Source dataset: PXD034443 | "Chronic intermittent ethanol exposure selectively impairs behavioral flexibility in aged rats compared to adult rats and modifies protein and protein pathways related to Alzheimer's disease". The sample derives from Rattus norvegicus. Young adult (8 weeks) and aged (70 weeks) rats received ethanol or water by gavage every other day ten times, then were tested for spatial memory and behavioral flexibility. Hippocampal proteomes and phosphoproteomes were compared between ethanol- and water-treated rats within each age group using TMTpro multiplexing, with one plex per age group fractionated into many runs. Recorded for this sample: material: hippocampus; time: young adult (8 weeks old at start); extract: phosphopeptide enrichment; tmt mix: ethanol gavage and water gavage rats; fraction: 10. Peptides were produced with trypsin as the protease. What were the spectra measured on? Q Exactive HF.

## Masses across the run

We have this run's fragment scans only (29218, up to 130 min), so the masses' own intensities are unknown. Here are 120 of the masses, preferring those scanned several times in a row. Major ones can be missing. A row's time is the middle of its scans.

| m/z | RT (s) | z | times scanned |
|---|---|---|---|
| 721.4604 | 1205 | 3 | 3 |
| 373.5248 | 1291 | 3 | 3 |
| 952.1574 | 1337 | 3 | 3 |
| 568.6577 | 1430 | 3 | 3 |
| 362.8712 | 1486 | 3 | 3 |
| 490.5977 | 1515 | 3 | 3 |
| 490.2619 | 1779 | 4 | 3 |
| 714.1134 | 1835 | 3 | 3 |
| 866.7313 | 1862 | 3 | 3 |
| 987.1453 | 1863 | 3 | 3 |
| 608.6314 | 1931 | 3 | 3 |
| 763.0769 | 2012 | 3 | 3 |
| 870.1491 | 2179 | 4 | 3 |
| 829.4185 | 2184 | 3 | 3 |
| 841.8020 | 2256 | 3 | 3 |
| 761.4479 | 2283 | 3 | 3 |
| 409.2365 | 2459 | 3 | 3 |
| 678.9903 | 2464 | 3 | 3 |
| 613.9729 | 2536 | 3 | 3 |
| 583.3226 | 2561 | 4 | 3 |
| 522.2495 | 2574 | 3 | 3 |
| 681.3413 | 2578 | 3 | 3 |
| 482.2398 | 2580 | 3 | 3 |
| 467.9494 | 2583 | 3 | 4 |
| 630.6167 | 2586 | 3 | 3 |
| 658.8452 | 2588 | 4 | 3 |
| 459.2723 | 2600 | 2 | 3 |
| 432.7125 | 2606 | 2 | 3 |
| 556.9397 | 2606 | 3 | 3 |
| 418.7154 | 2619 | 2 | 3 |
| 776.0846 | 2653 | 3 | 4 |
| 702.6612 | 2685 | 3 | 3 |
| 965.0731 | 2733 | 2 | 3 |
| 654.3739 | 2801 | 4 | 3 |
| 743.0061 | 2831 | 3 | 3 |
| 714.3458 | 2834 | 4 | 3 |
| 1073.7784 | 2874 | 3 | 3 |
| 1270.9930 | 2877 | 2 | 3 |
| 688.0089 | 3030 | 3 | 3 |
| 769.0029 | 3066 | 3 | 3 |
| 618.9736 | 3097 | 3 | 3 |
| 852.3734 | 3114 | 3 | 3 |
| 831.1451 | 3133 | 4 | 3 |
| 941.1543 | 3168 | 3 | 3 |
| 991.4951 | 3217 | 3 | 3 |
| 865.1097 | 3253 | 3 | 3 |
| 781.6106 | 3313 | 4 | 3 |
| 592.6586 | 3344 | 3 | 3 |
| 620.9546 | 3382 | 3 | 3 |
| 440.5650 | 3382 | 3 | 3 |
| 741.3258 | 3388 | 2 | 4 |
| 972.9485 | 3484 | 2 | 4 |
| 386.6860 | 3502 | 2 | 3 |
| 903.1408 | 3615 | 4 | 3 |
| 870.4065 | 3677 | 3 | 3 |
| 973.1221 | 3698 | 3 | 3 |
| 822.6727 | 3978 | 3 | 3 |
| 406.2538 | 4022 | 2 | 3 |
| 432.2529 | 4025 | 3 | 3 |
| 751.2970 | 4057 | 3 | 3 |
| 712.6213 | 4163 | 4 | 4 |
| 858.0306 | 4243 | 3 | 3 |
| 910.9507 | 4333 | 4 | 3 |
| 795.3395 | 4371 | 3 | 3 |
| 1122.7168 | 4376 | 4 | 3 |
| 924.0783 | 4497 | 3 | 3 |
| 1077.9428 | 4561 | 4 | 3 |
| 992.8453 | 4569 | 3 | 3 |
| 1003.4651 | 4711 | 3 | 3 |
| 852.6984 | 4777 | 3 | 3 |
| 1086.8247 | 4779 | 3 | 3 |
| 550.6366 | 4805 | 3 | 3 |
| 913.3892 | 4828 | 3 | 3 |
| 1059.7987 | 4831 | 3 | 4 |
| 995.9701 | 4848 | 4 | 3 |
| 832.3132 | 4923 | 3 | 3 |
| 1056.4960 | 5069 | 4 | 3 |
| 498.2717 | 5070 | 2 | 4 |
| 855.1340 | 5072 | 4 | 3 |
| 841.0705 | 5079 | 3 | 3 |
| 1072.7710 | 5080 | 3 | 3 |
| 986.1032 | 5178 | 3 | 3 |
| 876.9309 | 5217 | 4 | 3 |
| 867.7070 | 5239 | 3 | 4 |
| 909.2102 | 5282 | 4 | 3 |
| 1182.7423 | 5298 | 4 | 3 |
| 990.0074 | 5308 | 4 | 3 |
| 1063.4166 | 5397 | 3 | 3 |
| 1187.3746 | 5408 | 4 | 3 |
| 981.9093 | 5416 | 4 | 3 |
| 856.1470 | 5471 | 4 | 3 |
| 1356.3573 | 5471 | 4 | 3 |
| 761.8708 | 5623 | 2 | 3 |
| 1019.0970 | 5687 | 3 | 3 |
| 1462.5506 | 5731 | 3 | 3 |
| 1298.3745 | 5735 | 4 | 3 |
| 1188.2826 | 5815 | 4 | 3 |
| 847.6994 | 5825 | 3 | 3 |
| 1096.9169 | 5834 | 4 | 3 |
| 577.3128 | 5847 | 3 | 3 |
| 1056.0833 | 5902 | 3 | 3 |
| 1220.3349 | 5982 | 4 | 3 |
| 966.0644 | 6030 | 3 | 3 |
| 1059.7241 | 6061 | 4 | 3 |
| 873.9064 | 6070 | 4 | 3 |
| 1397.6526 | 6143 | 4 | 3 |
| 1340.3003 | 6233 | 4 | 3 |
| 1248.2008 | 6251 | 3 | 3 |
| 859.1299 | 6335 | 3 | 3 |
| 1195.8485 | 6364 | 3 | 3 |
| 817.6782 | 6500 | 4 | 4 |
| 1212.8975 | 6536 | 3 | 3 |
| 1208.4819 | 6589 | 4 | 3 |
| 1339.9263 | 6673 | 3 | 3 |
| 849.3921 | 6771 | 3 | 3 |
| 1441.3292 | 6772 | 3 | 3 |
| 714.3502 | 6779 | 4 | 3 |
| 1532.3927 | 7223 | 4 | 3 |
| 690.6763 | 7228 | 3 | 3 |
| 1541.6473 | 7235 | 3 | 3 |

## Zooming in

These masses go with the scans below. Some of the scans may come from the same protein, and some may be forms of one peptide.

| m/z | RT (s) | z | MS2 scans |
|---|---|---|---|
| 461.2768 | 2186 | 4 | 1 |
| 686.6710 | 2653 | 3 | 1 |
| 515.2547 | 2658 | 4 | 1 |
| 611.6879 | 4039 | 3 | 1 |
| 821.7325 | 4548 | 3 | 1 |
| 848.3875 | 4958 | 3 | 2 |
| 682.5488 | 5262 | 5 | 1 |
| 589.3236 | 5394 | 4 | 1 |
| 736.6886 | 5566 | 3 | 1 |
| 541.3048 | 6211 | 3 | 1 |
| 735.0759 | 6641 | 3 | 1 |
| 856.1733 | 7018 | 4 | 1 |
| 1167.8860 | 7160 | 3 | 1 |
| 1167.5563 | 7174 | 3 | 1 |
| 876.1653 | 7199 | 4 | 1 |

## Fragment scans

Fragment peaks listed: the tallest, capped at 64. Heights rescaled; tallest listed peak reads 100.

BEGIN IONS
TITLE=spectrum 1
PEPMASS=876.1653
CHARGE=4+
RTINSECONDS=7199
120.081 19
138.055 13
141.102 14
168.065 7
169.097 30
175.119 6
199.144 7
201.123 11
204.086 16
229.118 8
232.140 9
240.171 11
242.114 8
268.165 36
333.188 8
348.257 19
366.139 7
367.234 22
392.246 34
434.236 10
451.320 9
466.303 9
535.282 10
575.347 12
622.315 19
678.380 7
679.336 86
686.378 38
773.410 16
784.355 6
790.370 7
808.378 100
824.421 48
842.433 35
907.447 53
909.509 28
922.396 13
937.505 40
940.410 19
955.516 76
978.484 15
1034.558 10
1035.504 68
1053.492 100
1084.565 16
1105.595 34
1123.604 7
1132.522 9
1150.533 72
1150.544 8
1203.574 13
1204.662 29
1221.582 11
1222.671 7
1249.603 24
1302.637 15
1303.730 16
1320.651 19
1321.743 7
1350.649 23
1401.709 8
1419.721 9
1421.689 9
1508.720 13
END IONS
Assignments: 175.12 y1, 232.14 y2, 333.19 y3, 434.24 y4, 535.28 y5, 622.32 y6, 679.34 y7, 808.38 y8, 907.45 y9, 978.48 y10, 1035.50 y11, 1150.53 y12, 1249.60 y13, 1350.65 y14, 1421.69 y15, 1508.72 y16, 392.25 b1, 784.36 b4, 790.37 y8-H2O, 1132.52 y12-H2O, 686.38 b4-H3PO4, 773.41 b5-H3PO4, 940.41 b6-H3PO4, 1053.49 b7-H3PO4, 1150.54 b8-H3PO4, 1221.58 b9-H3PO4, 1320.65 b10-H3PO4, 1419.72 b11-H3PO4, 141.10 internal PA-CO, 169.10 internal PA, 199.14 internal VV, 201.12 internal TV, 229.12 internal VE, 268.17 internal PAV, 367.23 internal PAVV, 466.30 internal PAVVV, 120.08 Imm-F
Best match: [+304.2071]-SPS[+79.9663]QSS[+79.9663]LPAVVVETFSATVN[+0.9840]GAVEGSTTTGR
Confidence: highly likely
Protein: a variant or close relative of Myc box-dependent-interacting protein 1 (Bin1, O08839)

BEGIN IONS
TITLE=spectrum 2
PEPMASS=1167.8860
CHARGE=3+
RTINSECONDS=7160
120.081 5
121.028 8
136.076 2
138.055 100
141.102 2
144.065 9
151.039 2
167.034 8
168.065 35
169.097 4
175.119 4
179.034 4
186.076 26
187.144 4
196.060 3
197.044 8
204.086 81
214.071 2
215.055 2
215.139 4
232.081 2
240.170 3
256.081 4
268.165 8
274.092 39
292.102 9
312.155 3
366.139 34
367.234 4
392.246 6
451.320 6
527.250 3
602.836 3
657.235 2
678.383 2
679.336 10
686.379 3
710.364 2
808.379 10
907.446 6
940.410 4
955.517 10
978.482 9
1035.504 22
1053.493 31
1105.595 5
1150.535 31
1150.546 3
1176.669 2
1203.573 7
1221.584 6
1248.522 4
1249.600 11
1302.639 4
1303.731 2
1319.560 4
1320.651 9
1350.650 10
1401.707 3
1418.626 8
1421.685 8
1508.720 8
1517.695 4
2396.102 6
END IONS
Same neutral mass as scan 1, at another charge. A modification may sit on another residue here, which would move the fragments between the two sites. Shared peaks include scan 1's y9, y10, y11, y12, y13, y14, y15 and y16.
Assignments: 175.12 y1, 679.34 y7, 808.38 y8, 907.45 y9, 978.48 y10, 1035.50 y11, 1150.54 y12, 1249.60 y13, 1350.65 y14, 1421.69 y15, 1508.72 y16, 392.25 b1, 1248.52 b8, 1319.56 b9, 1418.63 b10, 1517.70 b11, 686.38 b4-H3PO4, 940.41 b6-H3PO4, 1053.49 b7-H3PO4, 1150.55 b8-H3PO4, 1221.58 b9-H3PO4, 1320.65 b10-H3PO4, 268.17 internal PAV, 367.23 internal PAVV, 120.08 Imm-F
Best match: [+304.2071]-SPS[+79.9663]QS[+79.9663]SLPAVVVETFSATVN[+0.9840]GAVEGSTTTGR
Confidence: highly likely
Protein: a variant or close relative of Myc box-dependent-interacting protein 1 (Bin1, O08839)

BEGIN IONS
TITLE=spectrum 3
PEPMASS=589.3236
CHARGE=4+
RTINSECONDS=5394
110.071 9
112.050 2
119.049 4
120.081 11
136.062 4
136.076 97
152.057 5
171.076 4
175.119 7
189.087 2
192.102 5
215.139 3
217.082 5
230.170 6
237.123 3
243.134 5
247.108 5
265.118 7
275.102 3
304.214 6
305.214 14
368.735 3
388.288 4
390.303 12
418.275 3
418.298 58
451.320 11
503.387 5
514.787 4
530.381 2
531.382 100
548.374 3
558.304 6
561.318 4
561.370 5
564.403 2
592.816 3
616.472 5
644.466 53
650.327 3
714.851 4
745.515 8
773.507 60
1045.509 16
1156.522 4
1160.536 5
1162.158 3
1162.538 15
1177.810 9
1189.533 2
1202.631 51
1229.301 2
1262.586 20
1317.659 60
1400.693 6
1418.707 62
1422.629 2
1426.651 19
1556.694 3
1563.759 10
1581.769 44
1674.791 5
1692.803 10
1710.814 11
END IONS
Assignments: 175.12 y1, 304.21 y2++, 368.74 y3++, 514.79 y5++, 558.30 y6++, 1202.63 y7, 1317.66 y8, 1418.71 y9, 1581.77 y10, 1710.81 y11, 418.30 b1, 531.38 b2, 644.47 b3, 773.51 b4, 592.82 y7-H2O++, 650.33 y8-H2O++, 1400.69 y9-H2O, 1563.76 y10-H2O, 1692.80 y11-H2O, 390.30 a1, 503.39 a2, 616.47 a3, 745.52 a4, 189.09 internal TD-CO, 215.14 internal LE-CO, 217.08 internal TD, 237.12 internal YT-CO, 243.13 internal LE, 247.11 internal YT-H2O, 265.12 internal YT, 136.08 Imm-Y, 305.21 tag ion
Best match: [+304.2071]-LLLEYTDSSYEEK[+304.2071]R
Confidence: almost certain
Protein: Glutathione S-transferase Mu 4 (Gstm4, Q5BK56) (or a close relative)

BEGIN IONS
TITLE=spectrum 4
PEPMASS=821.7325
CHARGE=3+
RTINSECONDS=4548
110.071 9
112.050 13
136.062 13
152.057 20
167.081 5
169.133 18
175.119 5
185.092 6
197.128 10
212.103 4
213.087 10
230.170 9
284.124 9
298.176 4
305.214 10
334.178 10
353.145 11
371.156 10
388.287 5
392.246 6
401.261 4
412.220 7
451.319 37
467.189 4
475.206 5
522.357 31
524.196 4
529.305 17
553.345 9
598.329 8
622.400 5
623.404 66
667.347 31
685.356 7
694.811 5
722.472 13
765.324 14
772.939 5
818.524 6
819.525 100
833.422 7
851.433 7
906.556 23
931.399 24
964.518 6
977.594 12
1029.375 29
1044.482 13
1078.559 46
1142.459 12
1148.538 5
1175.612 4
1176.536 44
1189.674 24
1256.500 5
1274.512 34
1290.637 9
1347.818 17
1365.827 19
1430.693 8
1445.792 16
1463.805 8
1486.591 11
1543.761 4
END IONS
Assignments: 451.32 y1, 522.36 y2, 623.40 y3, 722.47 y4, 819.53 y5, 906.56 y6, 977.59 y7, 1189.67 y9, 392.25 b1, 529.31 b2, 524.20 b6++, 1274.51 b8, 1486.59 b10, 401.26 y5-H2O++, 598.33 b3-H3PO4, 765.32 b4-H3PO4, 1029.38 b6-H2O, 475.21 b6-H3PO4++, 1142.46 b7-H2O, 1176.54 b8-H3PO4, 1256.50 b8-H2O, 694.81 b10-H3PO4++, 167.08 internal PS-H2O, 169.13 internal PV-CO, 185.09 internal PS, 197.13 internal PV, 212.10 internal NP, 213.09 internal PD, 284.12 internal PDA, 298.18 internal PSL, 371.16 internal PDAS, 412.22 internal PSLN, 110.07 Imm-H, 305.21 tag ion
Best match: [+304.2071]-SHS[+79.9663]S[+79.9663]PSLNPDASPVTAK[+304.2071]
Confidence: more likely than not
Competing matches: [+304.2071]-SHSS[+79.9663]PS[+79.9663]LNPDASPVTAK[+304.2071] [less likely]; [+304.2071]-SHS[+79.9663]SPS[+79.9663]LNPDASPVTAK[+304.2071] [less likely]
The peaks do not settle the modification site.
Protein: Pleckstrin and Sec7 domain containing 3 (Psd3, D4A404)

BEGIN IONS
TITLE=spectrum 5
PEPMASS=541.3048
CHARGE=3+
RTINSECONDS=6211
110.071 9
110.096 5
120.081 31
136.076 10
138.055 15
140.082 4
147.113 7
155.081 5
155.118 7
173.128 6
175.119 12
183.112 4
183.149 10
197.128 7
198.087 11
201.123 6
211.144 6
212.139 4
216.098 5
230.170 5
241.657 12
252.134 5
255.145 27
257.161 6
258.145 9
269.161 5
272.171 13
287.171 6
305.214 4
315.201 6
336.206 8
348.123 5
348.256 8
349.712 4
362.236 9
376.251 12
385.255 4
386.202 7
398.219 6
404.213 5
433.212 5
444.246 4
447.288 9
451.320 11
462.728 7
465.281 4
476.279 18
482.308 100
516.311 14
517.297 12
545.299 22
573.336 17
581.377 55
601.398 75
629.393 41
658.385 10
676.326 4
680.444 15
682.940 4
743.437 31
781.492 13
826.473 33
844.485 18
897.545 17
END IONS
Assignments: 175.12 y1, 272.17 y2, 385.26 y3, 482.31 y4, 241.66 y4++, 581.38 y5, 680.44 y6, 781.49 y7, 376.25 b1, 447.29 b2, 255.15 y2-NH3, 465.28 y4-NH3, 516.31 b3-H3PO4, 629.39 b4-H3PO4, 743.44 b5-H3PO4, 844.49 b6-H3PO4, 348.26 a1, 173.13 internal TV-CO, 183.11 internal TV-H2O, 183.15 internal PL-CO, 197.13 internal VP, 198.09 internal NT-H2O, 201.12 internal TV, 211.14 internal PL, 216.10 internal NT, 305.21 tag ion
Best match: [+304.2071]-AAS[+79.9663]LNTVVPLPR
Confidence: almost certain
Protein: Docking protein 5 (Dok5, A0A8I6A882)

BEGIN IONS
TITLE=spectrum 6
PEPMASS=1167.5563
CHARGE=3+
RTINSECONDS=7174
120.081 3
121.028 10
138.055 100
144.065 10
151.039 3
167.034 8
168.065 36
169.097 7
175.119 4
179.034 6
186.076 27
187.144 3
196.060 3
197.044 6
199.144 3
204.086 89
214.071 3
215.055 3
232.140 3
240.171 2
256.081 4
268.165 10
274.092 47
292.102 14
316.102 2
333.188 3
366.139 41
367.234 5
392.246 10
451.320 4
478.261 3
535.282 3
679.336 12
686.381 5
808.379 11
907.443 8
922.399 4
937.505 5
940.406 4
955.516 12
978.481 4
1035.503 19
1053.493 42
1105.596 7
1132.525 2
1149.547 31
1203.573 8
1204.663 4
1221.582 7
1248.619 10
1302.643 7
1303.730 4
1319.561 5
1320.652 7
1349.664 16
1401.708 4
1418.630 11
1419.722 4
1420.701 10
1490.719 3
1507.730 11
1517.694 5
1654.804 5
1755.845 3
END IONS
Assignments: 175.12 y1, 232.14 y2, 333.19 y3, 535.28 y5, 679.34 y7, 808.38 y8, 907.44 y9, 978.48 y10, 1035.50 y11, 1149.55 y12, 1248.62 y13, 1349.66 y14, 1420.70 y15, 1507.73 y16, 1654.80 y17, 1755.85 y18, 392.25 b1, 1319.56 b9, 1418.63 b10, 1517.69 b11, 1132.53 y12-NH3, 1490.72 y16-NH3, 686.38 b4-H3PO4, 940.41 b6-H3PO4, 1053.49 b7-H3PO4, 1221.58 b9-H3PO4, 1320.65 b10-H3PO4, 1419.72 b11-H3PO4, 268.17 internal PAV, 367.23 internal PAVV, 120.08 Imm-F
Best match: [+304.2071]-SPS[+79.9663]QSS[+79.9663]LPAVVVETFSATVNGAVEGSTTTGR
Confidence: about even
Competing matches: [+304.2071]-SPSQS[+79.9663]S[+79.9663]LPAVVVETFSATVNGAVEGSTTTGR [less likely]; [+304.2071]-SPS[+79.9663]QS[+79.9663]SLPAVVVETFSATVNGAVEGSTTTGR [less likely]; [+304.2071]-S[+79.9663]PSQSS[+79.9663]LPAVVVETFSATVNGAVEGSTTTGR [less likely]
The peaks do not settle the modification site.
Protein: a variant or close relative of Myc box-dependent-interacting protein 1 (Bin1, O08839)

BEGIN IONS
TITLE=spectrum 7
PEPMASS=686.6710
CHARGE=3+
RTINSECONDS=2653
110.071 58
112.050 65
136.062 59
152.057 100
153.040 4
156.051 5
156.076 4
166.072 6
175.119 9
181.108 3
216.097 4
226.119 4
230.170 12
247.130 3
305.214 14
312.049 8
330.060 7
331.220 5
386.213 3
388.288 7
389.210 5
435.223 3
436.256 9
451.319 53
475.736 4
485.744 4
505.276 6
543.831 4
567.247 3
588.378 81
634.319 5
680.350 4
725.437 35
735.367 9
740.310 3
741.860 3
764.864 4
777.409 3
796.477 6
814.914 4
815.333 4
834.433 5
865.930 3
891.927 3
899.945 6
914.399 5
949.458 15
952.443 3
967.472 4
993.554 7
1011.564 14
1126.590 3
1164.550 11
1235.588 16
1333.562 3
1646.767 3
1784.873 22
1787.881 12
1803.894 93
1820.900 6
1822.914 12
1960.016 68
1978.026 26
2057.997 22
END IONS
Assignments: 451.32 y1, 588.38 y2, 725.44 y3, 796.48 y4, 1011.56 y6, 1126.59 y7, 436.26 b1, 1333.56 b9, 993.55 y6-H2O, 505.28 b2-H3PO4, 634.32 b3-H3PO4, 735.37 b4-H3PO4, 815.33 b4-H2O, 834.43 b5-H3PO4, 914.40 b5-H2O, 949.46 b6-H3PO4, 1164.55 b8-H3PO4, 1235.59 b9-H3PO4, 2058.00 p, 110.07 Imm-H, 305.21 tag ion
Best match: [+304.2071]-MS[+79.9663]ETVDSQAHHK[+304.2071]
Confidence: almost certain
Protein: Coiled coil domain containing 88A (Ccdc88a, A0ABK0LW68)

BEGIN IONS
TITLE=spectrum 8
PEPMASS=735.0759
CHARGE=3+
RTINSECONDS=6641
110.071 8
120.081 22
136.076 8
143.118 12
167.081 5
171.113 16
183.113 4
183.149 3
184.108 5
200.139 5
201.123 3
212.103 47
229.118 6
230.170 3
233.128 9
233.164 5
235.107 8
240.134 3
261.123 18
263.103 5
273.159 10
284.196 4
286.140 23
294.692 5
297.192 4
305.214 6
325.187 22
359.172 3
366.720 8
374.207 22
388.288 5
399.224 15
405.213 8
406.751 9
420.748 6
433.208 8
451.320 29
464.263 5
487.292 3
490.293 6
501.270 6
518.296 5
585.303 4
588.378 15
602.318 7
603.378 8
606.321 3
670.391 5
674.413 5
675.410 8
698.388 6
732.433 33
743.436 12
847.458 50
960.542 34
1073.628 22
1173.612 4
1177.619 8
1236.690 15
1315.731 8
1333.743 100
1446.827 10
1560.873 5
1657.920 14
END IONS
Assignments: 451.32 y1, 588.38 y2, 294.69 y2++, 675.41 y3, 732.43 y4, 366.72 y4++, 847.46 y5, 960.54 y6, 1073.63 y7, 1236.69 y8, 1333.74 y9, 1446.83 y10, 1560.87 y11, 1657.92 y12, 171.11 b2, 284.20 b3, 399.22 b4, 1315.73 y9-H2O, 143.12 a2, 184.11 internal PN-CO, 201.12 internal LD-CO, 212.10 internal PN, 229.12 internal LD, 233.13 internal PY-CO, 235.11 internal DF-CO, 261.12 internal PY, 263.10 internal DF, 286.14 internal GLD, 325.19 internal PNL, 359.17 internal FPN, 374.21 internal LPY, 433.21 internal GLDF, 487.29 internal LPYL, 585.30 internal PNLPY, 602.32 internal PYLID, 698.39 internal PNLPYL, 110.07 Imm-H, 120.08 Imm-F, 136.08 Imm-Y, 305.21 tag ion
Best match: LGLDFPNLPYLIDGSHK[+304.2071]
Confidence: almost certain
Protein: Glutathione S-transferase Mu 4 (Gstm4, Q5BK56) (or a close relative)

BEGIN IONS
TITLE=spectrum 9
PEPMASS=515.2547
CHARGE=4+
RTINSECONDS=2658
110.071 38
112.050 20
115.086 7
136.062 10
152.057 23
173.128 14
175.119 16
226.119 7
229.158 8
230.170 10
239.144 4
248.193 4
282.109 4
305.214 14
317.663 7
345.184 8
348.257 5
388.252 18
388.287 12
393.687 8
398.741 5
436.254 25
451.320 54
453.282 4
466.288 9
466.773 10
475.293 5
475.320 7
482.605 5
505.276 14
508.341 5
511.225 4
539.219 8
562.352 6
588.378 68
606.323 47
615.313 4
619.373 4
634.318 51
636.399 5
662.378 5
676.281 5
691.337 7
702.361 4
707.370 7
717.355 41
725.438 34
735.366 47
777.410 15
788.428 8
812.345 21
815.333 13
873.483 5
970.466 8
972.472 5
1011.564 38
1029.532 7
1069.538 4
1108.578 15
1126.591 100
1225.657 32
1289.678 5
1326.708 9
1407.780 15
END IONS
The same neutral mass as scan 7, at another charge and at about the same time. Shared peaks include that scan's b1, y1, y2, y3, y6 and y7.
Assignments: 451.32 y1, 588.38 y2, 725.44 y3, 398.74 y4++, 1011.56 y6, 1126.59 y7, 1225.66 y8, 1326.71 y9, 436.25 b1, 1108.58 y7-H2O, 505.28 b2-H3PO4, 634.32 b3-H3PO4, 735.37 b4-H3PO4, 815.33 b4-H2O, 110.07 Imm-H, 305.21 tag ion
Best match: [+304.2071]-MS[+79.9663]ETVDSQAHHK[+304.2071]
Confidence: almost certain
Protein: Coiled coil domain containing 88A (Ccdc88a, A0ABK0LW68)

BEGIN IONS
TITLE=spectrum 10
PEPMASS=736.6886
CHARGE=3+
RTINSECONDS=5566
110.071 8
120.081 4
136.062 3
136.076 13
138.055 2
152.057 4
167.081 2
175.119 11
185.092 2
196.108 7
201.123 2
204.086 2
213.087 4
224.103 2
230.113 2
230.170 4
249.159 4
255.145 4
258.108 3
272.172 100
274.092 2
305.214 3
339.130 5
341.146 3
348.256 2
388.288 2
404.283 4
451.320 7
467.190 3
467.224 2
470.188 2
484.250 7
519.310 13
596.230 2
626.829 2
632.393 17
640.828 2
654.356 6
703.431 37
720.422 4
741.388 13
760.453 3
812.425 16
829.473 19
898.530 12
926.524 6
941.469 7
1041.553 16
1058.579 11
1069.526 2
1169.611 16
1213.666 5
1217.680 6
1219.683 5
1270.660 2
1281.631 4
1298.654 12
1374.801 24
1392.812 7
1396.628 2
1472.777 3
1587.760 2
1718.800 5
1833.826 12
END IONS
Assignments: 175.12 y1, 272.17 y2, 484.25 y4, 654.36 y6, 741.39 y7, 812.43 y8, 941.47 y9, 1069.53 y10, 404.28 b1, 519.31 b2, 632.39 b3, 703.43 b4, 760.45 b5, 1396.63 b10, 255.15 y2-NH3, 467.22 y4-NH3, 829.47 b6-H3PO4, 926.52 b7-H3PO4, 1041.55 b8-H3PO4, 1169.61 b9-H3PO4, 1298.65 b10-H3PO4, 185.09 internal PD-CO, 213.09 internal PD, 230.11 internal QE-CO, 258.11 internal QE, 341.15 internal PDQ, 470.19 internal PDQE, 305.21 tag ion
Best match: [+304.2071]-VDLAGS[+79.9663]PDQEASGLPDPR
Confidence: almost certain
Protein: G-protein-signaling modulator 1 (Gpsm1, Q9R080)

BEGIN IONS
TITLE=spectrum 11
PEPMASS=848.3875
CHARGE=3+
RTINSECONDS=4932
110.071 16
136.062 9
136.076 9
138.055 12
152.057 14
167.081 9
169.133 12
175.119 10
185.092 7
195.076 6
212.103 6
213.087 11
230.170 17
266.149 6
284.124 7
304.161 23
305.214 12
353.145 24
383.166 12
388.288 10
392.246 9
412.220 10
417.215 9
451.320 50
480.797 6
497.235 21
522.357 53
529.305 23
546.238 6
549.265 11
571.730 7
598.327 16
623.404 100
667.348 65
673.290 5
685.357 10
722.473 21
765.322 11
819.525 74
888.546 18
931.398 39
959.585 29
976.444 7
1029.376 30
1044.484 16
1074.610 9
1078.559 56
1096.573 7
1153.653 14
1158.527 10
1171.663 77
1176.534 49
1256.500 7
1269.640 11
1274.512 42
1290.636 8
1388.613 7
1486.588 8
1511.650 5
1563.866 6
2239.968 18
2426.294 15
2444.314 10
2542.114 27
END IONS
Assignments: 451.32 y1, 522.36 y2, 623.40 y3, 722.47 y4, 819.53 y5, 1269.64 y9, 392.25 b1, 529.31 b2, 1274.51 b8, 1486.59 b10, 888.55 y6-H3PO4, 959.59 y7-H3PO4, 1074.61 y8-H3PO4, 1171.66 y9-H3PO4, 598.33 b3-H3PO4, 765.32 b4-H3PO4, 383.17 b4-H3PO4++, 1029.38 b6-H2O, 571.73 b7-H2O++, 1176.53 b8-H3PO4, 1256.50 b8-H2O, 1388.61 b10-H3PO4, 167.08 internal PS-H2O, 185.09 internal PS, 212.10 internal NP, 213.09 internal PD, 284.12 internal PDA, 412.22 internal PSLN, 110.07 Imm-H, 305.21 tag ion
Best match: [+304.2071]-SHS[+79.9663]S[+79.9663]PSLNPDAS[+79.9663]PVTAK[+304.2071]
Confidence: highly likely
Protein: Pleckstrin and Sec7 domain containing 3 (Psd3, D4A404)

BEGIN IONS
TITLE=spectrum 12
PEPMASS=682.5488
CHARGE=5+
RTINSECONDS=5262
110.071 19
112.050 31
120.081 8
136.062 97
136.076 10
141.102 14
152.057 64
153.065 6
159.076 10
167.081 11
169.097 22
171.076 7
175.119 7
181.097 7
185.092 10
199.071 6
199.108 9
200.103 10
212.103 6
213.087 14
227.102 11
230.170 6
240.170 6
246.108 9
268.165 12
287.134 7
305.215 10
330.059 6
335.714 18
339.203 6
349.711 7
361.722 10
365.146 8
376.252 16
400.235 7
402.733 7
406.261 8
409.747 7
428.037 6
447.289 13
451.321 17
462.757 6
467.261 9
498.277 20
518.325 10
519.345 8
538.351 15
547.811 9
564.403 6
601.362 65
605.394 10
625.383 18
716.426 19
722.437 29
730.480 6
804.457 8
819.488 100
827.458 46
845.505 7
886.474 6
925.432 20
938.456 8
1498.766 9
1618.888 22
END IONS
Assignments: 451.32 y1, 538.35 y2, 625.38 y3, 722.44 y4, 361.72 y4++, 819.49 y5, 376.25 b1, 447.29 b2, 518.33 b3, 925.43 b6, 601.36 b4-H3PO4, 827.46 b6-H3PO4, 268.17 internal PAV, 287.13 internal TGQ, 339.20 internal PAVA, 467.26 internal PAVAQ, 305.22 tag ion
Best match: [+304.2071]-AAAT[+79.9663]PEPAVAQPDSTALEGATGQAPPSSK[+304.2071]
Confidence: highly likely
Protein: CaM kinase-like vesicle-associated protein (Camkv, Q63092)

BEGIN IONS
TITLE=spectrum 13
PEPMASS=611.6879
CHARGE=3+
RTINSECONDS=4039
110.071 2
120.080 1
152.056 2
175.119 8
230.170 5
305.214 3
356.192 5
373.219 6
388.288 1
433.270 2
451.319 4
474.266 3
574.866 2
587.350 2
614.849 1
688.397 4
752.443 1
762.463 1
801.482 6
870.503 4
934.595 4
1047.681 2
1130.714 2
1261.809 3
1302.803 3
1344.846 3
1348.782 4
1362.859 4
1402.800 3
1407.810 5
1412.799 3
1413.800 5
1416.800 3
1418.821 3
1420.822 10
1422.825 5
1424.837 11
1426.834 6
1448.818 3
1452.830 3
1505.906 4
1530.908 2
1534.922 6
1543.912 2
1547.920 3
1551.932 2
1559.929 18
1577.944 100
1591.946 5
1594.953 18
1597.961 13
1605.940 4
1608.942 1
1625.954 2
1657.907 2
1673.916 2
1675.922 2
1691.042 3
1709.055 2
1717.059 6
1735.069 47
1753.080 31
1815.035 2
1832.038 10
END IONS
Assignments: 175.12 y1, 373.22 y3, 474.27 y4, 587.35 y5, 688.40 y6, 801.48 y7, 433.27 b1, 356.19 y3-NH3, 870.50 y8-H3PO4, 1302.80 y9-H3PO4, 934.60 b3-H3PO4, 1047.68 b4-H3PO4, 574.87 b5-H3PO4++, 614.85 b5-H2O++, 1261.81 b6-H3PO4, 1362.86 b7-H3PO4, 305.21 tag ion
Best match: [+304.2071]-QK[+304.2071]S[+79.9663]LTLTPTR
Confidence: highly likely
Protein: Coiled coil domain containing 88A (Ccdc88a, A0ABK0LW68)

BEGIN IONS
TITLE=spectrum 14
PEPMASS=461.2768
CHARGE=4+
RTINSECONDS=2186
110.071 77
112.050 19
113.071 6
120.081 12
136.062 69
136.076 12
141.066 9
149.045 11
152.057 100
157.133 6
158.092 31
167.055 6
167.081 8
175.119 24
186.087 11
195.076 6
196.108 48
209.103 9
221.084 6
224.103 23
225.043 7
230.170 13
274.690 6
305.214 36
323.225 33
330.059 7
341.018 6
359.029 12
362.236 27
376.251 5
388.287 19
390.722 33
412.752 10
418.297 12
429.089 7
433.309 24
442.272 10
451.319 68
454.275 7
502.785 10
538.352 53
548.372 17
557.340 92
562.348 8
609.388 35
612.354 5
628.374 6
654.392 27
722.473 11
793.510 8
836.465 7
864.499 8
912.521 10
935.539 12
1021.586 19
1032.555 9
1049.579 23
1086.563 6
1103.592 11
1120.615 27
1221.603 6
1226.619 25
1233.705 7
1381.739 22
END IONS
Assignments: 451.32 y1, 538.35 y2, 609.39 y3, 722.47 y4, 793.51 y5, 912.52 b6, 1049.58 b7, 1120.62 b8, 1233.71 b9, 433.31 y1-H2O, 1032.56 b7-NH3, 1103.59 b8-NH3, 1021.59 a7, 110.07 Imm-H, 305.21 tag ion
Best match: [+304.2071]-NAVSVHHALASK[+304.2071]
Confidence: almost certain
Protein: Pleckstrin and Sec7 domain containing 3 (Psd3, D4A404)

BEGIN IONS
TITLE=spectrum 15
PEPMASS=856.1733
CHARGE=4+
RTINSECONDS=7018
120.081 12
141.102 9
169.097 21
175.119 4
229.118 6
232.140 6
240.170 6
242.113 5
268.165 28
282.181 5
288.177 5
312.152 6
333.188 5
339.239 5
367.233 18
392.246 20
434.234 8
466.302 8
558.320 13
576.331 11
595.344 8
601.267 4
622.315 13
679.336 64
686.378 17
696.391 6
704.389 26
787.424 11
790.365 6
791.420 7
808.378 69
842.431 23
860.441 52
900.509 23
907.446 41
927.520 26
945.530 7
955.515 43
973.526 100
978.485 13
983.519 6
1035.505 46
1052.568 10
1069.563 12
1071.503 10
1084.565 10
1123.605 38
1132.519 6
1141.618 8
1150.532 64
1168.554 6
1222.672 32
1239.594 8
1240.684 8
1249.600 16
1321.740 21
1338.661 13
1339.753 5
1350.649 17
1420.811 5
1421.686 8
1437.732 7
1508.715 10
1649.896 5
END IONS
Against scan 1, this peptide measures about 79.97 Da lighter. Shared peaks include that scan's y9, y10, y11, y12, y13, y14, y15 and y16. Moved by the same mass: that scan's b4 to 704.39.
Assignments: 175.12 y1, 232.14 y2, 333.19 y3, 434.23 y4, 622.32 y6, 679.34 y7, 808.38 y8, 907.45 y9, 978.49 y10, 1035.51 y11, 1150.53 y12, 1249.60 y13, 1350.65 y14, 1421.69 y15, 1508.72 y16, 392.25 b1, 576.33 b3, 704.39 b4, 791.42 b5, 1071.50 b7, 1168.55 b8, 1239.59 b9, 1338.66 b10, 1437.73 b11, 790.37 y8-H2O, 1132.52 y12-H2O, 558.32 b3-H2O, 686.38 b4-H2O, 860.44 b6-H3PO4, 973.53 b7-H3PO4, 1141.62 b9-H3PO4, 1240.68 b10-H3PO4, 1339.75 b11-H3PO4, 141.10 internal PA-CO, 169.10 internal PA, 229.12 internal VE, 268.17 internal PAV, 282.18 internal LPA, 367.23 internal PAVV, 466.30 internal PAVVV, 595.34 internal PAVVVE, 120.08 Imm-F
Best match: [+304.2071]-SPSQSS[+79.9663]LPAVVVETFSATVN[+0.9840]GAVEGSTTTGR
Confidence: highly likely
Protein: a variant or close relative of Myc box-dependent-interacting protein 1 (Bin1, O08839)

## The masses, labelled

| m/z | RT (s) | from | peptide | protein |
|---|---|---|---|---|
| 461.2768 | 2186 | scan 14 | [+304.2071]-NAVSVHHALASK[+304.2071] | Psd3 |
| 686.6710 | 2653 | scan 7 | [+304.2071]-MS[+79.9663]ETVDSQAHHK[+304.2071] | Ccdc88a |
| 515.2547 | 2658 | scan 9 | [+304.2071]-MS[+79.9663]ETVDSQAHHK[+304.2071] | Ccdc88a |
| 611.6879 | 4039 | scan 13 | [+304.2071]-QK[+304.2071]S[+79.9663]LTLTPTR | Ccdc88a |
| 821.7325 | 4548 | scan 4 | [+304.2071]-SHS[+79.9663]S[+79.9663]PSLNPDASPVTAK[+304.2071] (site uncertain) | Psd3 |
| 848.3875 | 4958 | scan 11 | [+304.2071]-SHS[+79.9663]S[+79.9663]PSLNPDAS[+79.9663]PVTAK[+304.2071] | Psd3 |
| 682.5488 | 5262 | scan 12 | [+304.2071]-AAAT[+79.9663]PEPAVAQPDSTALEGATGQAPPSSK[+304.2071] | Camkv |
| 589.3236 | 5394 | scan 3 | [+304.2071]-LLLEYTDSSYEEK[+304.2071]R | Gstm4 (or a close relative) |
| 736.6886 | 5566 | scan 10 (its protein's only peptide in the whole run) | [+304.2071]-VDLAGS[+79.9663]PDQEASGLPDPR | Gpsm1 (rests on one peptide) |
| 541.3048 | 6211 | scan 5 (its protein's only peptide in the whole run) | [+304.2071]-AAS[+79.9663]LNTVVPLPR | Dok5 (rests on one peptide) |
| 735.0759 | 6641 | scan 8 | LGLDFPNLPYLIDGSHK[+304.2071] | Gstm4 (or a close relative) |
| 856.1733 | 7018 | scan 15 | [+304.2071]-SPSQSS[+79.9663]LPAVVVETFSATVN[+0.9840]GAVEGSTTTGR | a variant or close relative of Bin1 |
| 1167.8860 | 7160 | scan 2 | [+304.2071]-SPS[+79.9663]QS[+79.9663]SLPAVVVETFSATVN[+0.9840]GAVEGSTTTGR | a variant or close relative of Bin1 |
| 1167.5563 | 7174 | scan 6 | [+304.2071]-SPS[+79.9663]QSS[+79.9663]LPAVVVETFSATVNGAVEGSTTTGR (site uncertain) | a variant or close relative of Bin1 |
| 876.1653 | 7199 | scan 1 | [+304.2071]-SPS[+79.9663]QSS[+79.9663]LPAVVVETFSATVN[+0.9840]GAVEGSTTTGR | a variant or close relative of Bin1 |

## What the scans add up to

- Scans 3 and 8: 2 peptides of Glutathione S-transferase Mu 4 (Gstm4, Q5BK56). These scans cover residues 19-32 and 53-69 of its 218 residues. Each could also come from a close relative.
- Scans 4, 11 and 14: 2 peptides of Pleckstrin and Sec7 domain containing 3 (Psd3, D4A404). These scans cover residues 172-183 and 337-353 of its 376 residues.
- Scans 7, 9 and 13: 2 peptides of Coiled coil domain containing 88A (Ccdc88a, A0ABK0LW68). These scans cover residues 1415-1424 and 1661-1672 of its 2016 residues.